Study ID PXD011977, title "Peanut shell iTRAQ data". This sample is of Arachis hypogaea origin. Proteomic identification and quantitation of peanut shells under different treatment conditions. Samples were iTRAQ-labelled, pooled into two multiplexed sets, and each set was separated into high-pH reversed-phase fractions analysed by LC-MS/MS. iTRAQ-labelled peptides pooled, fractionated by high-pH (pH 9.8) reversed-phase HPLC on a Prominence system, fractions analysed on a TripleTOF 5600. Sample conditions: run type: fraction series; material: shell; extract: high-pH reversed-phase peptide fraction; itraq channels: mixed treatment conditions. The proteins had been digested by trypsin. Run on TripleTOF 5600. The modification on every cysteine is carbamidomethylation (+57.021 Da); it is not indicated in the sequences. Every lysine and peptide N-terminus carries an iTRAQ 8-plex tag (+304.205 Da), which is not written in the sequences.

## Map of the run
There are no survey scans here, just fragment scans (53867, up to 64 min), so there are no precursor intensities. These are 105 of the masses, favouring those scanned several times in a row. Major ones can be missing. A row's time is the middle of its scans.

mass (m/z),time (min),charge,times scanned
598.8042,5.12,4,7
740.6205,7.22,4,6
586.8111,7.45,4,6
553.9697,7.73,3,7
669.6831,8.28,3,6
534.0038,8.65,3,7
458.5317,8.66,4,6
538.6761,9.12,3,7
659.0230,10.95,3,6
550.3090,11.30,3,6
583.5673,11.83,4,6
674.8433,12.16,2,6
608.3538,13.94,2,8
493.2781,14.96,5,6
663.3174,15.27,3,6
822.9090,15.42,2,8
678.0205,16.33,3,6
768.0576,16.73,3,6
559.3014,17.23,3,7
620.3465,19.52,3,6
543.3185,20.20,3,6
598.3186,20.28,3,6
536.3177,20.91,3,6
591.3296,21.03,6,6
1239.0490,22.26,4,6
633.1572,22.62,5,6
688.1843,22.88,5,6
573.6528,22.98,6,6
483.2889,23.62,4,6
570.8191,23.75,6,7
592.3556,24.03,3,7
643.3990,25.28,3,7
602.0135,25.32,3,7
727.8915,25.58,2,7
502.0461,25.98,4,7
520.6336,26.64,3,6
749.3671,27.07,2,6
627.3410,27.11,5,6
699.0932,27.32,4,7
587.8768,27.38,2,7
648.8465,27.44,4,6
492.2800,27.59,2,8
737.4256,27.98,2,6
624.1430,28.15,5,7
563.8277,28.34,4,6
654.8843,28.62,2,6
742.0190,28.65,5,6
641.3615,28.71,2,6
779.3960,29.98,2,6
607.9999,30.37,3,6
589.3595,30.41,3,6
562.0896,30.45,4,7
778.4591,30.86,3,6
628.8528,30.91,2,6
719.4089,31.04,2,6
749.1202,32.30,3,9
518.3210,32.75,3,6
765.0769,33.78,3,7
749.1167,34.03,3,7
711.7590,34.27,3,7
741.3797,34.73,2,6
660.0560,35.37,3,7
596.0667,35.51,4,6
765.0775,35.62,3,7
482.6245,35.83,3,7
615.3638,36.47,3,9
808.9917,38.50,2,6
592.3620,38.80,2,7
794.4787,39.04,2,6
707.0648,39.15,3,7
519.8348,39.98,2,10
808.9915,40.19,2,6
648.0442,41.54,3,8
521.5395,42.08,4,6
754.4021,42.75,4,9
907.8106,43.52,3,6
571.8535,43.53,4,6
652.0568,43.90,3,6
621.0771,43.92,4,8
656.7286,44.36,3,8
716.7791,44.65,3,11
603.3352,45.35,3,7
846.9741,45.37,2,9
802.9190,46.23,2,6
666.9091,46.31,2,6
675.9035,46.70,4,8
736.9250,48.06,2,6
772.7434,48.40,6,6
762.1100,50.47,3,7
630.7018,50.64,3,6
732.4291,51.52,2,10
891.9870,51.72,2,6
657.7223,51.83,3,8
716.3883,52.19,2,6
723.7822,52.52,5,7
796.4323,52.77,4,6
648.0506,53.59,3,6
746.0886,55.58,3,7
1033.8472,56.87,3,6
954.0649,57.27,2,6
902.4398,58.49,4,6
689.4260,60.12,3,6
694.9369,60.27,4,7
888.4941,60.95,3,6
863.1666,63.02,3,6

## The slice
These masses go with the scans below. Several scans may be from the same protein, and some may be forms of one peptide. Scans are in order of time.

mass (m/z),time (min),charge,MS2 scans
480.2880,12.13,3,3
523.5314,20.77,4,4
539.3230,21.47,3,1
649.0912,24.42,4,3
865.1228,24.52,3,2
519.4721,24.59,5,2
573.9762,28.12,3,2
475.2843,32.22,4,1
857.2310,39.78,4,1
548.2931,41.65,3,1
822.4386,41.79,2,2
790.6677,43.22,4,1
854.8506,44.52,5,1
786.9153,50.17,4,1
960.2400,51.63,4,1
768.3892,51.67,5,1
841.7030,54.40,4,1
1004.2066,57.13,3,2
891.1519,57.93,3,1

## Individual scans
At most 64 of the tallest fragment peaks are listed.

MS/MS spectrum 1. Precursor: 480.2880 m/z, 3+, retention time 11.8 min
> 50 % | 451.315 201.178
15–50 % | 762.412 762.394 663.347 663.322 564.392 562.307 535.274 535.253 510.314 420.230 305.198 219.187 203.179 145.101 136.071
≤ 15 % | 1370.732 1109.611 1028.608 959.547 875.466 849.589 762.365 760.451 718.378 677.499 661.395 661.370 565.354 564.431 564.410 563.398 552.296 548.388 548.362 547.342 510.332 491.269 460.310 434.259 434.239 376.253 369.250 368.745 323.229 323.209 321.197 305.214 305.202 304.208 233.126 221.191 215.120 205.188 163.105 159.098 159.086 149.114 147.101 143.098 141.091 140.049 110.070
Identified fragments: 305.214 [cleaved tag]; 451.315 [y1]; 510.332 [y6++]; 535.274 [b2]; 564.410 [y2]; 663.322 [b3]; 677.499 [y3]; 762.394 [b4]; 875.466 [b5]
Matches: {"DDQVLIK": "likely"}

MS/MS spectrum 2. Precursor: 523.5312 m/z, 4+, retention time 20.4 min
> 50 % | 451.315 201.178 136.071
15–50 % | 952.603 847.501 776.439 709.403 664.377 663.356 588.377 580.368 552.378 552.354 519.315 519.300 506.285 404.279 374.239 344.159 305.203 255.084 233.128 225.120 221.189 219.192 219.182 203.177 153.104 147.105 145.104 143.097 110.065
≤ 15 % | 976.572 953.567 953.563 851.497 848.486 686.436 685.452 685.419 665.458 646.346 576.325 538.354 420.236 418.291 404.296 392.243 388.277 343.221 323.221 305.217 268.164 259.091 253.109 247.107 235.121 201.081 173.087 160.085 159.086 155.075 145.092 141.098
Identified fragments: 404.279 [b1]; 451.315 [y1]; 519.300 [b2]; 576.325 [b3]; 663.356 [b4]; 709.403 [y3]; 776.439 [b5]
Matches: {"VN(deam)GSLAEYTAAEEK": "near certain"}

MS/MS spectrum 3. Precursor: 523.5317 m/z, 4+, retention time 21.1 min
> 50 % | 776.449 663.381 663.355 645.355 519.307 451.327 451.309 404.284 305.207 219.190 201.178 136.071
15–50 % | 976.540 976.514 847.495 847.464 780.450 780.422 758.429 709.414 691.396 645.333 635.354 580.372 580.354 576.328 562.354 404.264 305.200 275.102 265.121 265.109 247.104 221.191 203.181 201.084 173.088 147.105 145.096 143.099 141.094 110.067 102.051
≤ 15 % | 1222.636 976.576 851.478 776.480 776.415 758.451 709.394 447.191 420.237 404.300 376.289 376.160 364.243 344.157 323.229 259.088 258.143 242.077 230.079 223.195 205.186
The same precursor as scan 2. The peaks in common include scan 2's b1, b2, b3, b4, b5 and y3.
Identified fragments: 258.143 [internal GSL]; 376.289 [a1]; 404.284 [b1]; 451.327 [y1]; 519.307 [b2]; 562.354 [y2-H2O]; 576.328 [b3]; 580.354 [y2]; 645.355 [b4-H2O]; 663.355 [b4]; 691.396 [y3-H2O]; 709.394 [y3]; 758.429 [b5-H2O]; 776.449 [b5]; 780.450 [y4]; 847.495 [b6]; 851.478 [y5]; 976.514 [b7]; 1222.636 [b9-H2O]
Matches: {"VN(deam)GSLAEYTAAEEK": "near certain"}

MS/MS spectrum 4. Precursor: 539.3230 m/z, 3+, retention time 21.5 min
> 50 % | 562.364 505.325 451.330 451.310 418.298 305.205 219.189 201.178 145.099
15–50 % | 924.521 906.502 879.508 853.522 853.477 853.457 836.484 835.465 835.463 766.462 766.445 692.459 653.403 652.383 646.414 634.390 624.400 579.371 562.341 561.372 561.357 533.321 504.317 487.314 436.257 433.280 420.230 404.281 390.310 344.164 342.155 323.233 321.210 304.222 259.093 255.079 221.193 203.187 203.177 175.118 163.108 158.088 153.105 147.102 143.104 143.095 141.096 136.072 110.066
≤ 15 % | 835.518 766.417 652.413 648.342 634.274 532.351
Identified fragments: 418.298 [b1]; 451.310 [y1]; 487.314 [b2-H2O]; 505.325 [b2]; 533.321 [precursor-H2O+++]; 562.341 [y2-NH3]; 579.371 [y2]; 624.400 [a3]; 634.390 [b3-H2O]; 692.459 [y3]; 766.445 [b4]; 835.463 [b5-H2O]; 853.477 [b5]; 906.502 [b6-H2O]; 924.521 [b6]
Matches: {"ISFNSALQK": "very likely"}

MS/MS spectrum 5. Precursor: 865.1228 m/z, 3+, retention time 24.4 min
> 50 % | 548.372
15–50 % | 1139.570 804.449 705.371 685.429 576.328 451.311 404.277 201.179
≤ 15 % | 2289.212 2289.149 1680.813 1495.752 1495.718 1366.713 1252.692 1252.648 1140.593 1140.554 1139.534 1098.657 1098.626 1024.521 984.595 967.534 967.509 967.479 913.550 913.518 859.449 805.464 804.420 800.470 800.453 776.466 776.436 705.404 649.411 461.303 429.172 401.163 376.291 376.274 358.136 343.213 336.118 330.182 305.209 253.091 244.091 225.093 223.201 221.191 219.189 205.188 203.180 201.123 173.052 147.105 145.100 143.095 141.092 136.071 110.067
Identified fragments: 244.091 [internal NE]; 253.091 [internal DH]; 336.118 [internal YGD]; 343.213 [y3++]; 358.136 [internal NEN]; 376.291 [a1]; 404.277 [b1]; 429.172 [internal NENA]; 451.311 [y1]; 461.303 [b2]; 548.372 [y2]; 576.328 [b3]; 685.429 [y3]; 705.371 [b4]; 800.453 [y4]; 804.449 [b5]; 859.449 [precursor-NH3+++]; 913.550 [y5]; 967.509 [b6]; 967.534 [y6-NH3]; 984.595 [y6]; 1024.521 [b7]; 1098.626 [y7]; 1139.570 [b8]; 1252.648 [b9]; 1495.718 [b11]; 1680.813 [b13]
Matches: {"VGDEVYGDINENALDHPK": "near certain"}

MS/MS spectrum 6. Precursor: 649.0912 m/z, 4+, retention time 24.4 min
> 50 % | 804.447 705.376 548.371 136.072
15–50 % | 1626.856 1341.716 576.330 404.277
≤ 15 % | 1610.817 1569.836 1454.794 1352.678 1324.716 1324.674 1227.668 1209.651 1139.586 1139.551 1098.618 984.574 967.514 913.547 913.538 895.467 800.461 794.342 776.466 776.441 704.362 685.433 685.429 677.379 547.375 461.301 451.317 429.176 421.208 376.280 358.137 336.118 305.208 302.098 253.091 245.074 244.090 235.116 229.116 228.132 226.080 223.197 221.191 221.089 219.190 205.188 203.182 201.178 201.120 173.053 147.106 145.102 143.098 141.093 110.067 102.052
The same neutral mass as scan 5, at another charge and at about the same time. Recurring here: that scan's b8, y1, y2, y3, y4, y5, y6 and y7.
Identified fragments: 228.132 [internal IN]; 253.091 [internal DH]; 302.098 [internal GDE]; 336.118 [internal YGD]; 358.137 [internal NEN]; 376.280 [a1]; 404.277 [b1]; 429.176 [internal NENA]; 451.317 [y1]; 461.301 [b2]; 548.371 [y2]; 576.330 [b3]; 677.379 [a4]; 685.429 [y3]; 705.376 [b4]; 776.441 [a5]; 800.461 [y4]; 804.447 [b5]; 895.467 [y13++]; 913.538 [y5]; 967.514 [b6]; 984.574 [y6]; 1098.618 [y7]; 1139.551 [b8]; 1209.651 [y8-H2O]; 1227.668 [y8]; 1324.674 [y9-NH3]; 1341.716 [y9]; 1454.794 [y10]; 1569.836 [y11]; 1626.856 [y12]
Matches: {"VGDEVYGDINENALDHPK": "near certain"}

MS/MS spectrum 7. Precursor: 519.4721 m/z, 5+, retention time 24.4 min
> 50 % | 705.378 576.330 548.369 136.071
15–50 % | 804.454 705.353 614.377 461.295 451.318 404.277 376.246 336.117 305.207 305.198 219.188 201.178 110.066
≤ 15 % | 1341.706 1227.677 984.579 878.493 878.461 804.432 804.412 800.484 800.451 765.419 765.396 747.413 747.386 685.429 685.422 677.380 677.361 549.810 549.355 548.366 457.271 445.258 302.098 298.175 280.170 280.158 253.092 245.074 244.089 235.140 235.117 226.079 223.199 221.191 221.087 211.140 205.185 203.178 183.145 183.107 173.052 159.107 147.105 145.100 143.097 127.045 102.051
Same neutral mass as scan 6, at another charge and at about the same time. The peaks in common include scan 6's b5, y1, y2, y3, y4, y6, y8 and y9.
Identified fragments: 302.098 [internal GDE]; 336.117 [internal YGD]; 404.277 [b1]; 451.318 [y1]; 457.271 [y5++]; 461.295 [b2]; 548.369 [y2]; 549.810 [y7++]; 576.330 [b3]; 677.380 [a4]; 685.429 [y3]; 705.378 [b4]; 800.451 [y4]; 804.432 [b5]; 984.579 [y6]; 1227.677 [y8]; 1341.706 [y9]
Matches: {"VGDEVYGDINENALDHPK": "near certain"}

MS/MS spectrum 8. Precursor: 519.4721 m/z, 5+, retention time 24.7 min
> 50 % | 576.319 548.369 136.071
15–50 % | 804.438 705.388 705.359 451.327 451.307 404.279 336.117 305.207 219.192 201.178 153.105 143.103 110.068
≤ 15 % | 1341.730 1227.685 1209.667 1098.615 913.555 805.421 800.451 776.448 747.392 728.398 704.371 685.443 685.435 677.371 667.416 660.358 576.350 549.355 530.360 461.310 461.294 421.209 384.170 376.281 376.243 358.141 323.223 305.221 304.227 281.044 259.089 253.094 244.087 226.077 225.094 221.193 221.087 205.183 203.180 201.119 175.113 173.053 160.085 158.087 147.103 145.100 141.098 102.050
Same precursor as scan 7 and at about the same time. The peaks in common include that scan's b3, b5, y1, y2, y3, y4, y8 and y9.
Identified fragments: 336.117 [internal YGD]; 376.281 [a1]; 404.279 [b1]; 451.327 [y1]; 461.310 [b2]; 530.360 [y2-H2O]; 548.369 [y2]; 576.319 [b3]; 667.416 [y3-H2O]; 677.371 [a4]; 685.435 [y3]; 705.359 [b4]; 776.448 [a5]; 800.451 [y4]; 804.438 [b5]; 805.421 [y12-NH3++]; 913.555 [y5]; 1098.615 [y7]; 1209.667 [y8-H2O]; 1227.685 [y8]; 1341.730 [y9]
Matches: {"VGDEVYGDINENALDHPK": "near certain"}

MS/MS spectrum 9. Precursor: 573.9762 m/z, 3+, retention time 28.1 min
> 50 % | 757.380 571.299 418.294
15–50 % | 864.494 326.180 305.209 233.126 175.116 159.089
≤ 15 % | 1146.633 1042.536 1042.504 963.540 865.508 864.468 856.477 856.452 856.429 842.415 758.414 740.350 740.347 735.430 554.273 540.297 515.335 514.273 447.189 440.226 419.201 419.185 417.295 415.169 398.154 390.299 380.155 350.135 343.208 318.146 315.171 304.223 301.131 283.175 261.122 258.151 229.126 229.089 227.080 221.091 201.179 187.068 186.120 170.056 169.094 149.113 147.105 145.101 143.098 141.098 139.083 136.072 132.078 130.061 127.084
Identified fragments: 159.089 [immonium W]; 175.116 [y1]; 221.091 [internal YG]; 229.126 [y4++]; 233.126 [internal PY-CO]; 261.122 [internal PY]; 301.131 [internal WGG]; 305.209 [cleaved tag]; 318.146 [internal PYG]; 326.180 [y3-NH3]; 343.208 [y3]; 350.135 [internal YGE]; 390.299 [a1]; 415.169 [internal WGGN]; 418.294 [b1]; 440.226 [y4-NH3]; 447.189 [internal PYGE]; 514.273 [y5]; 554.273 [y6-NH3]; 571.299 [y6]; 735.430 [b4]; 740.347 [y7-NH3]; 757.380 [y7]; 856.452 [y8]; 864.468 [b5]; 963.540 [b6]; 1042.504 [y10]
Matches: {"IPYGEVWGGNPAR": "near certain"}

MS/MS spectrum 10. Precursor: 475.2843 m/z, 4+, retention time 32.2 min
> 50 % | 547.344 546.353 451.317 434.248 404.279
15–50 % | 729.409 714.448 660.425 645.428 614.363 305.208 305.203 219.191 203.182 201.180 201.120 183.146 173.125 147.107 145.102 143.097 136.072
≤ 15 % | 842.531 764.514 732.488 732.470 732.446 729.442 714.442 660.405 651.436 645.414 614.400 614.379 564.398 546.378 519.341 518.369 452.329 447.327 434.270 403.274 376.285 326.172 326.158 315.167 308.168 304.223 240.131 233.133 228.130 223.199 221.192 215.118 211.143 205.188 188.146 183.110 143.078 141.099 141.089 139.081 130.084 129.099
Identified fragments: 315.167 [internal SLN]; 326.172 [internal PID]; 376.285 [a1]; 404.279 [b1]; 447.327 [a2]; 451.317 [y1]; 546.353 [b3]; 614.379 [y2]; 645.428 [b4]; 714.448 [b5-H2O]; 729.409 [y3]; 732.446 [b5]
Matches: {"VAAVSLNPIDYK": "near certain"}

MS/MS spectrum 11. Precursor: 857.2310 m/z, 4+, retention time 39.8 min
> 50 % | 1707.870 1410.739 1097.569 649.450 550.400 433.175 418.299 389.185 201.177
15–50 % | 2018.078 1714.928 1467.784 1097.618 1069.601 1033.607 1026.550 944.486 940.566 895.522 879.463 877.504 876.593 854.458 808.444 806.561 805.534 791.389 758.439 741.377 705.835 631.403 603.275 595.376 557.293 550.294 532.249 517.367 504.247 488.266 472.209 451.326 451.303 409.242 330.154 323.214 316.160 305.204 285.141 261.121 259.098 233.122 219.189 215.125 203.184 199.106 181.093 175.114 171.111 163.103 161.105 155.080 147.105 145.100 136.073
Identified fragments: 451.326 [y1]; 649.450 [y3]; 791.389 [b4-NH3]; 805.534 [y5]; 808.444 [b4]; 876.593 [y6]; 879.463 [b5]; 944.486 [b15-H2O++]; 1026.550 [b6]; 1097.569 [b7]; 1707.870 [b13]
Matches: {"RM(ox)EAAFAPTDSPLPTIPGYDVAGVVVK": "very likely"}

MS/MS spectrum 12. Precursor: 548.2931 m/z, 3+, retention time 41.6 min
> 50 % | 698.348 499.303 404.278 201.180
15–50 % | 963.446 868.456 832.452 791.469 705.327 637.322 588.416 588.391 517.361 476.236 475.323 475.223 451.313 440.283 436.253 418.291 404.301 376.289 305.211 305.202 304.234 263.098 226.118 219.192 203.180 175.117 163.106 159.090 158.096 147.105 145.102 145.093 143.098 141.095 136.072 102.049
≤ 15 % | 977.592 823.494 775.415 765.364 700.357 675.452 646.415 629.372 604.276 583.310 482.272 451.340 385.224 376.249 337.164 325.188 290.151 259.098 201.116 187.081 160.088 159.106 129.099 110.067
Identified fragments: 175.117 [y1]; 305.211 [cleaved tag]; 325.188 [internal PQV]; 385.224 [y3-NH3]; 436.253 [b1]; 482.272 [y4-NH3]; 499.303 [y4]; 698.348 [b3]; 775.415 [y6]; 868.456 [b5]
Matches: {"MFDLGFEPQVR": "near certain"}

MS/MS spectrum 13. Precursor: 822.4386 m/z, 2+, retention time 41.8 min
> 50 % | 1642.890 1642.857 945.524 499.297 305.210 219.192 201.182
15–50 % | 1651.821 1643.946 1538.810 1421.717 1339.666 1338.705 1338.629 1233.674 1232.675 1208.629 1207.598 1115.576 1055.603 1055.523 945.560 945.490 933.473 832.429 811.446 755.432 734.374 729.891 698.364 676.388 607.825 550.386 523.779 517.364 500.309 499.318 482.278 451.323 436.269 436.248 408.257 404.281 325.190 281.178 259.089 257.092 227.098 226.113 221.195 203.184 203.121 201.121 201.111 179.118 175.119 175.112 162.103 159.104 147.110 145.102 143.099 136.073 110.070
Identified fragments: 175.119 [y1]; 305.210 [cleaved tag]; 408.257 [a1]; 436.248 [b1]; 482.278 [y4-NH3]; 499.297 [y4]; 811.446 [b4]; 832.429 [y7]; 945.524 [y8]; 1207.598 [y10]; 1642.857 [precursor]
Matches: {"MFDLGFEPQVR picked at isotope +1": "near certain"}

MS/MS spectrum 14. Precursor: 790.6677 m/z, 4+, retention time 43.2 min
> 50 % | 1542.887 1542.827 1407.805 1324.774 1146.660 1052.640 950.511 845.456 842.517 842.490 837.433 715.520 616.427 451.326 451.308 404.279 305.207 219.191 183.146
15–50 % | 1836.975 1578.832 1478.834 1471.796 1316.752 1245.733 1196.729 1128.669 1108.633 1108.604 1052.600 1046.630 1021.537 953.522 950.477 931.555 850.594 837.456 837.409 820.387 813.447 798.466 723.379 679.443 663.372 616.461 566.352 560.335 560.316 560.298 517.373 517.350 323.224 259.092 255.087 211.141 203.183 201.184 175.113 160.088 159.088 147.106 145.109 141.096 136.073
Identified fragments: 136.073 [immonium Y]; 560.316 [y5]; 723.379 [y6]; 820.387 [y7-NH3]; 837.433 [y7]; 845.456 [b9++]; 850.594 [b2]; 950.511 [y8]; 1021.537 [y9]; 1324.774 [b6]; 1407.805 [b7-CH4SO]; 1471.796 [b7]; 1478.834 [b8-CH4SO]; 1542.827 [b8]; 1836.975 [b10]
Matches: {"KLTEDEM(ox)AFFSQSALNYSNLAR": "near certain"}

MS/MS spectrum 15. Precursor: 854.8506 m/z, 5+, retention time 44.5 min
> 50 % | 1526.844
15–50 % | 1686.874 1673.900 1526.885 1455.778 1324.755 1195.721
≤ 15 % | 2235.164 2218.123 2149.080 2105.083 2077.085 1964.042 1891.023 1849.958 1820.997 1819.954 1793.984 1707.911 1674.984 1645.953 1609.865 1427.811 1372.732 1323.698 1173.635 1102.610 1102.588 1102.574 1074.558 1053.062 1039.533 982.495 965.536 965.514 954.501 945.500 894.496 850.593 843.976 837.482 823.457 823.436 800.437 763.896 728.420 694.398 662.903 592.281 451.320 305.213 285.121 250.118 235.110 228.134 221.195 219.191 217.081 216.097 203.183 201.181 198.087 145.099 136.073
Identified fragments: 136.073 [immonium Y]; 228.134 [internal LN]; 235.110 [internal FS]; 305.213 [cleaved tag]; 451.320 [y1]; 694.398 [y3]; 728.420 [b7++]; 800.437 [y12++]; 823.436 [y4]; 850.593 [b2]; 894.496 [y5]; 945.500 [b11-H2O++]; 954.501 [b11++]; 965.514 [y6]; 982.495 [y15++]; 1053.062 [b13-H2O++]; 1074.558 [y17++]; 1102.574 [y7]; 1173.635 [y8]; 1195.721 [b5]; 1324.755 [b6]; 1372.732 [y10]; 1427.811 [a7]; 1455.778 [b7]; 1526.844 [b8]; 1673.900 [b9]; 1686.874 [y13]; 1820.997 [b10]; 1849.958 [y14]; 1891.023 [b11-NH3]; 2077.085 [y16]; 2105.083 [b13-H2O]; 2218.123 [y18-NH3]; 2235.164 [y18]
Matches: {"KLTEDEMAFFSQSALNYSNLAQAHAAENEK": "near certain"}

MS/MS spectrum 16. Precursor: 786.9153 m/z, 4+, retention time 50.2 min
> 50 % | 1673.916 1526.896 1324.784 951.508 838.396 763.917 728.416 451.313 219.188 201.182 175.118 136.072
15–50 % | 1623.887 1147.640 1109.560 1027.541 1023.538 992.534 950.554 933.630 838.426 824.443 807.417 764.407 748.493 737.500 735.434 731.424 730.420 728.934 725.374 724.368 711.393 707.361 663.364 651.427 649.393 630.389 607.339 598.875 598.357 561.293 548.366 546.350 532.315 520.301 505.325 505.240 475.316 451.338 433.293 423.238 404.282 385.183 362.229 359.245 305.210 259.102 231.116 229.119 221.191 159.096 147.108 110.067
Identified fragments: 175.118 [y1]; 305.210 [cleaved tag]; 359.245 [y3]; 561.293 [y5]; 598.357 [b5++]; 724.368 [y6]; 728.416 [b7++]; 737.500 [b1]; 763.917 [b8++]; 838.396 [y7]; 933.630 [b3-H2O]; 951.508 [y8]; 1109.560 [y10]; 1673.916 [b9]
Matches: {"KLTEDEMAFFSQSALNYSN(deam)LAR": "near certain"}

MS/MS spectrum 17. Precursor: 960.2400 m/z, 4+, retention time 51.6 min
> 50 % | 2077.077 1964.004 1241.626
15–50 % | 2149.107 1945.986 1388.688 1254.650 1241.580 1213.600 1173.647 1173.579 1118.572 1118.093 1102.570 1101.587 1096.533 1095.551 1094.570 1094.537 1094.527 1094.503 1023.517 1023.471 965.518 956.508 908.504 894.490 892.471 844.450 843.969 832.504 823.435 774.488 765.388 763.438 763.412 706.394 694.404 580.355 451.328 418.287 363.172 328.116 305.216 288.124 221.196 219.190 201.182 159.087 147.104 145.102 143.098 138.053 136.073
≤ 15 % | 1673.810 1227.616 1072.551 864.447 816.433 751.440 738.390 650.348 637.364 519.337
Relative to scan 15, the neutral mass is about 432.29 Da lighter. The peaks in common include that scan's y3, y4, y5, y6, y7 and y16. Moved by the same mass: that scan's b6 to 892.471 (b5 here), b8 to 1094.537 (b7 here), b10 to 1388.688 (b9 here).
Identified fragments: 136.073 [immonium Y]; 519.337 [b2]; 580.355 [y2]; 694.404 [y3]; 763.412 [b4]; 823.435 [y4]; 892.471 [b5]; 894.490 [y5]; 965.518 [y6]; 1023.517 [b6]; 1094.537 [b7]; 1102.570 [y7]; 1173.579 [y19-NH3++]; 1213.600 [a8]; 1241.580 [b8]; 1388.688 [b9]; 1945.986 [y15-H2O]; 1964.004 [y15]; 2077.077 [y16]
Matches: {"LTEDEMAFFSQSALNYSNLAQAHAAENEK": "near certain"}

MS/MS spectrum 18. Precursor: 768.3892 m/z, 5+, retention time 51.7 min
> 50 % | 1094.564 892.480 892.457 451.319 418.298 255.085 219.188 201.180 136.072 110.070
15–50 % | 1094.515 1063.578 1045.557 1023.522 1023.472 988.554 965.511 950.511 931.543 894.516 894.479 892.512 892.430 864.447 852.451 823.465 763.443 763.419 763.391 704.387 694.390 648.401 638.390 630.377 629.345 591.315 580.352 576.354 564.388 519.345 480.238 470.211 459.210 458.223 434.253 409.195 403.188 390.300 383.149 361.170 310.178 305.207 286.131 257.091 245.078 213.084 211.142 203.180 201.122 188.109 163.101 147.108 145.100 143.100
Same neutral mass as scan 17, at another charge and at about the same time. The peaks in common include that scan's b2, b4, b5, b7, y2, y3, y5 and y6.
Identified fragments: 110.070 [immonium H]; 390.300 [a1]; 418.298 [b1]; 451.319 [y1]; 519.345 [b2]; 580.352 [y2]; 630.377 [b3-H2O]; 694.390 [y3]; 763.419 [b4]; 892.457 [b5]; 894.479 [y5]; 965.511 [y6]; 1094.515 [b7]
Matches: {"LTEDEMAFFSQSALNYSNLAQAHAAENEK": "very likely"}

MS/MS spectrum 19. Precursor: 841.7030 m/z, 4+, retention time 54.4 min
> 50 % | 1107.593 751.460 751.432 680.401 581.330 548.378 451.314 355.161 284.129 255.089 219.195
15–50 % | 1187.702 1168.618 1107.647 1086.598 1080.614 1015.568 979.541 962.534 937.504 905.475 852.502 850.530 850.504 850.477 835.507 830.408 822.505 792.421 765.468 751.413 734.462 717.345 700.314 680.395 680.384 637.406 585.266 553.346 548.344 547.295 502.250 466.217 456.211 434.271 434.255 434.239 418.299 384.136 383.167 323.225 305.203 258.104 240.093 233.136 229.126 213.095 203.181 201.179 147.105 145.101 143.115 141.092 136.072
Identified fragments: 355.161 [internal EQP]; 434.255 [b1]; 451.314 [y1]; 548.378 [y2]; 581.330 [b2]; 680.395 [b3]; 751.432 [b4]; 822.505 [a5]; 850.504 [b5]; 979.541 [b6]; 1107.593 [b7]
Matches: {"EFVAVEQPGEAFTNILFSSGTTGEPK": "very likely"}

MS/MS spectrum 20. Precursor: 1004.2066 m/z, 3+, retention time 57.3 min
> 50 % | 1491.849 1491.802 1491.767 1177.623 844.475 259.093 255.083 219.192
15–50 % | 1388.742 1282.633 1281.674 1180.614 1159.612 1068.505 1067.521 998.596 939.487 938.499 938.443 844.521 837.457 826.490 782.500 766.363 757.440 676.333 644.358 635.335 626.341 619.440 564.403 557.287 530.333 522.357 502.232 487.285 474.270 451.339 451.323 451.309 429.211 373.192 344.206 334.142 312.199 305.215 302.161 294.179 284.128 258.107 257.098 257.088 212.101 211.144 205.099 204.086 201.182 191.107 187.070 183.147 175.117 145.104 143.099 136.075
Identified fragments: 136.075 [immonium Y]; 175.117 [y1]; 258.107 [internal GEA]; 302.161 [y5++]; 474.270 [y4]; 530.333 [b2]; 626.341 [b3-H2O]; 644.358 [b3]; 757.440 [b4]; 766.363 [y6]; 837.457 [y15-H2O++]; 844.475 [b5]; 938.443 [y8]; 1067.521 [y9]; 1159.612 [b8-H2O]; 1177.623 [b8]; 1491.767 [y13]
Matches: {"PQNLSFGEAASLPLTIETAYEGLER": "near certain"}

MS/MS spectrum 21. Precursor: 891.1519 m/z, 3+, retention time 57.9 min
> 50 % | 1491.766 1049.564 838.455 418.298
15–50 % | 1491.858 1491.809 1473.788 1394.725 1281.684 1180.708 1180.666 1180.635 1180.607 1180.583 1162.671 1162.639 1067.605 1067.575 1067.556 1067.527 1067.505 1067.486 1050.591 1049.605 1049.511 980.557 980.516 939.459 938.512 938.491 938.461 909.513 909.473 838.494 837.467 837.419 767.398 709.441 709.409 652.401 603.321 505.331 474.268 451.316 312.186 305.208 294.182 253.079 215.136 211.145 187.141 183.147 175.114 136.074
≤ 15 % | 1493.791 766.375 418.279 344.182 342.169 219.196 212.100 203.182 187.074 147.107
Relative to scan 20, this peptide measures about 339.16 Da lighter. Shared peaks include that scan's y4, y6, y8, y9 and y13. Shifted by that mass: that scan's b8 to 838.455 (b5 here).
Identified fragments: 136.074 [immonium Y]; 187.074 [internal GE]; 211.145 [internal LP]; 344.182 [internal TIE]; 418.298 [b1]; 474.268 [y4]; 505.331 [b2]; 603.321 [y5]; 652.401 [b3]; 709.409 [b4]; 766.375 [y6]; 837.419 [y7]; 838.455 [b5]; 909.513 [b6]; 938.461 [y8]; 980.557 [b7]; 1049.511 [y9-H2O]; 1049.564 [b8-H2O]; 1067.505 [y9]; 1067.575 [b8]; 1162.639 [b9-H2O]; 1180.583 [y10]; 1180.666 [b9]; 1394.725 [y12]; 1473.788 [y13-H2O]; 1491.766 [y13]; 1491.858 [b12]
Matches: {"LSFGEAASLPLTIETAYEGLER": "near certain"}

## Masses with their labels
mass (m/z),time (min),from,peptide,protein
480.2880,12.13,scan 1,DDQVLIK (uncertain),"Enoyl reductase (ER) domain-containing protein (A0A445CUR8), if the peptide is right"
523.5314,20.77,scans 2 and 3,VN(deam)GSLAEYTAAEEK,Enoyl reductase (ER) domain-containing protein (A0A445CUR8)
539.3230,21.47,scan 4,ISFNSALQK,AMP-dependent synthetase/ligase domain-containing protein (A0A444X7B0)
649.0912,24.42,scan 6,VGDEVYGDINENALDHPK,a variant or close relative of Enoyl reductase (ER) domain-containing protein (A0A445CUR8)
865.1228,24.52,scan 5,VGDEVYGDINENALDHPK,a variant or close relative of Enoyl reductase (ER) domain-containing protein (A0A445CUR8)
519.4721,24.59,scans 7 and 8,VGDEVYGDINENALDHPK,a variant or close relative of Enoyl reductase (ER) domain-containing protein (A0A445CUR8)
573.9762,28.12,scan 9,IPYGEVWGGNPAR,Uncharacterized protein (A0A444Z9J1)
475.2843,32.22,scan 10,VAAVSLNPIDYK,Enoyl reductase (ER) domain-containing protein (A0A445CUR8)
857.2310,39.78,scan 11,RM(ox)EAAFAPTDSPLPTIPGYDVAGVVVK,Enoyl reductase (ER) domain-containing protein (A0A445CUR8)
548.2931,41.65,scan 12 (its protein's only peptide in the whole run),MFDLGFEPQVR,RNA helicase (A0A445CMR5) (rests on one peptide)
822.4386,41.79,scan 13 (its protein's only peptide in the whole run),MFDLGFEPQVR picked at isotope +1,RNA helicase (A0A445CMR5) (rests on one peptide)
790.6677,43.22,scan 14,KLTEDEM(ox)AFFSQSALNYSNLAR,a variant or close relative of Uncharacterized protein (A0A444Z9J1)
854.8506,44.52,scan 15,KLTEDEMAFFSQSALNYSNLAQAHAAENEK,Uncharacterized protein (A0A444Z9J1)
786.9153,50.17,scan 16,KLTEDEMAFFSQSALNYSN(deam)LAR,a variant or close relative of Uncharacterized protein (A0A444Z9J1)
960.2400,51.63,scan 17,LTEDEMAFFSQSALNYSNLAQAHAAENEK,Uncharacterized protein (A0A444Z9J1)
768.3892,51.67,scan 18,LTEDEMAFFSQSALNYSNLAQAHAAENEK,Uncharacterized protein (A0A444Z9J1)
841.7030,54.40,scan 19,EFVAVEQPGEAFTNILFSSGTTGEPK,AMP-dependent synthetase/ligase domain-containing protein (A0A444X7B0)
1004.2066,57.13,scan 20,PQNLSFGEAASLPLTIETAYEGLER,Enoyl reductase (ER) domain-containing protein (A0A445CUR8)
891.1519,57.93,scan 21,LSFGEAASLPLTIETAYEGLER,Enoyl reductase (ER) domain-containing protein (A0A445CUR8)

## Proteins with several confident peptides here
- Scans 2, 3, 5, 6, 7, 8, 10, 11, 20 and 21: 6 peptides of Enoyl reductase (ER) domain-containing protein (Ahy_A06g029967, A0A445CUR8) or of its close relatives. Scan 1 may belong here too.
- Scans 4 and 19: 2 peptides of AMP-dependent synthetase/ligase domain-containing protein (Ahy_B10g105149, A0A444X7B0). These scans cover residues 345-370 and 675-683 of its 726 residues.
- Scans 9, 14, 15, 16, 17 and 18: 4 peptides of Uncharacterized protein (Ahy_B05g079303, A0A444Z9J1) or of its close relatives.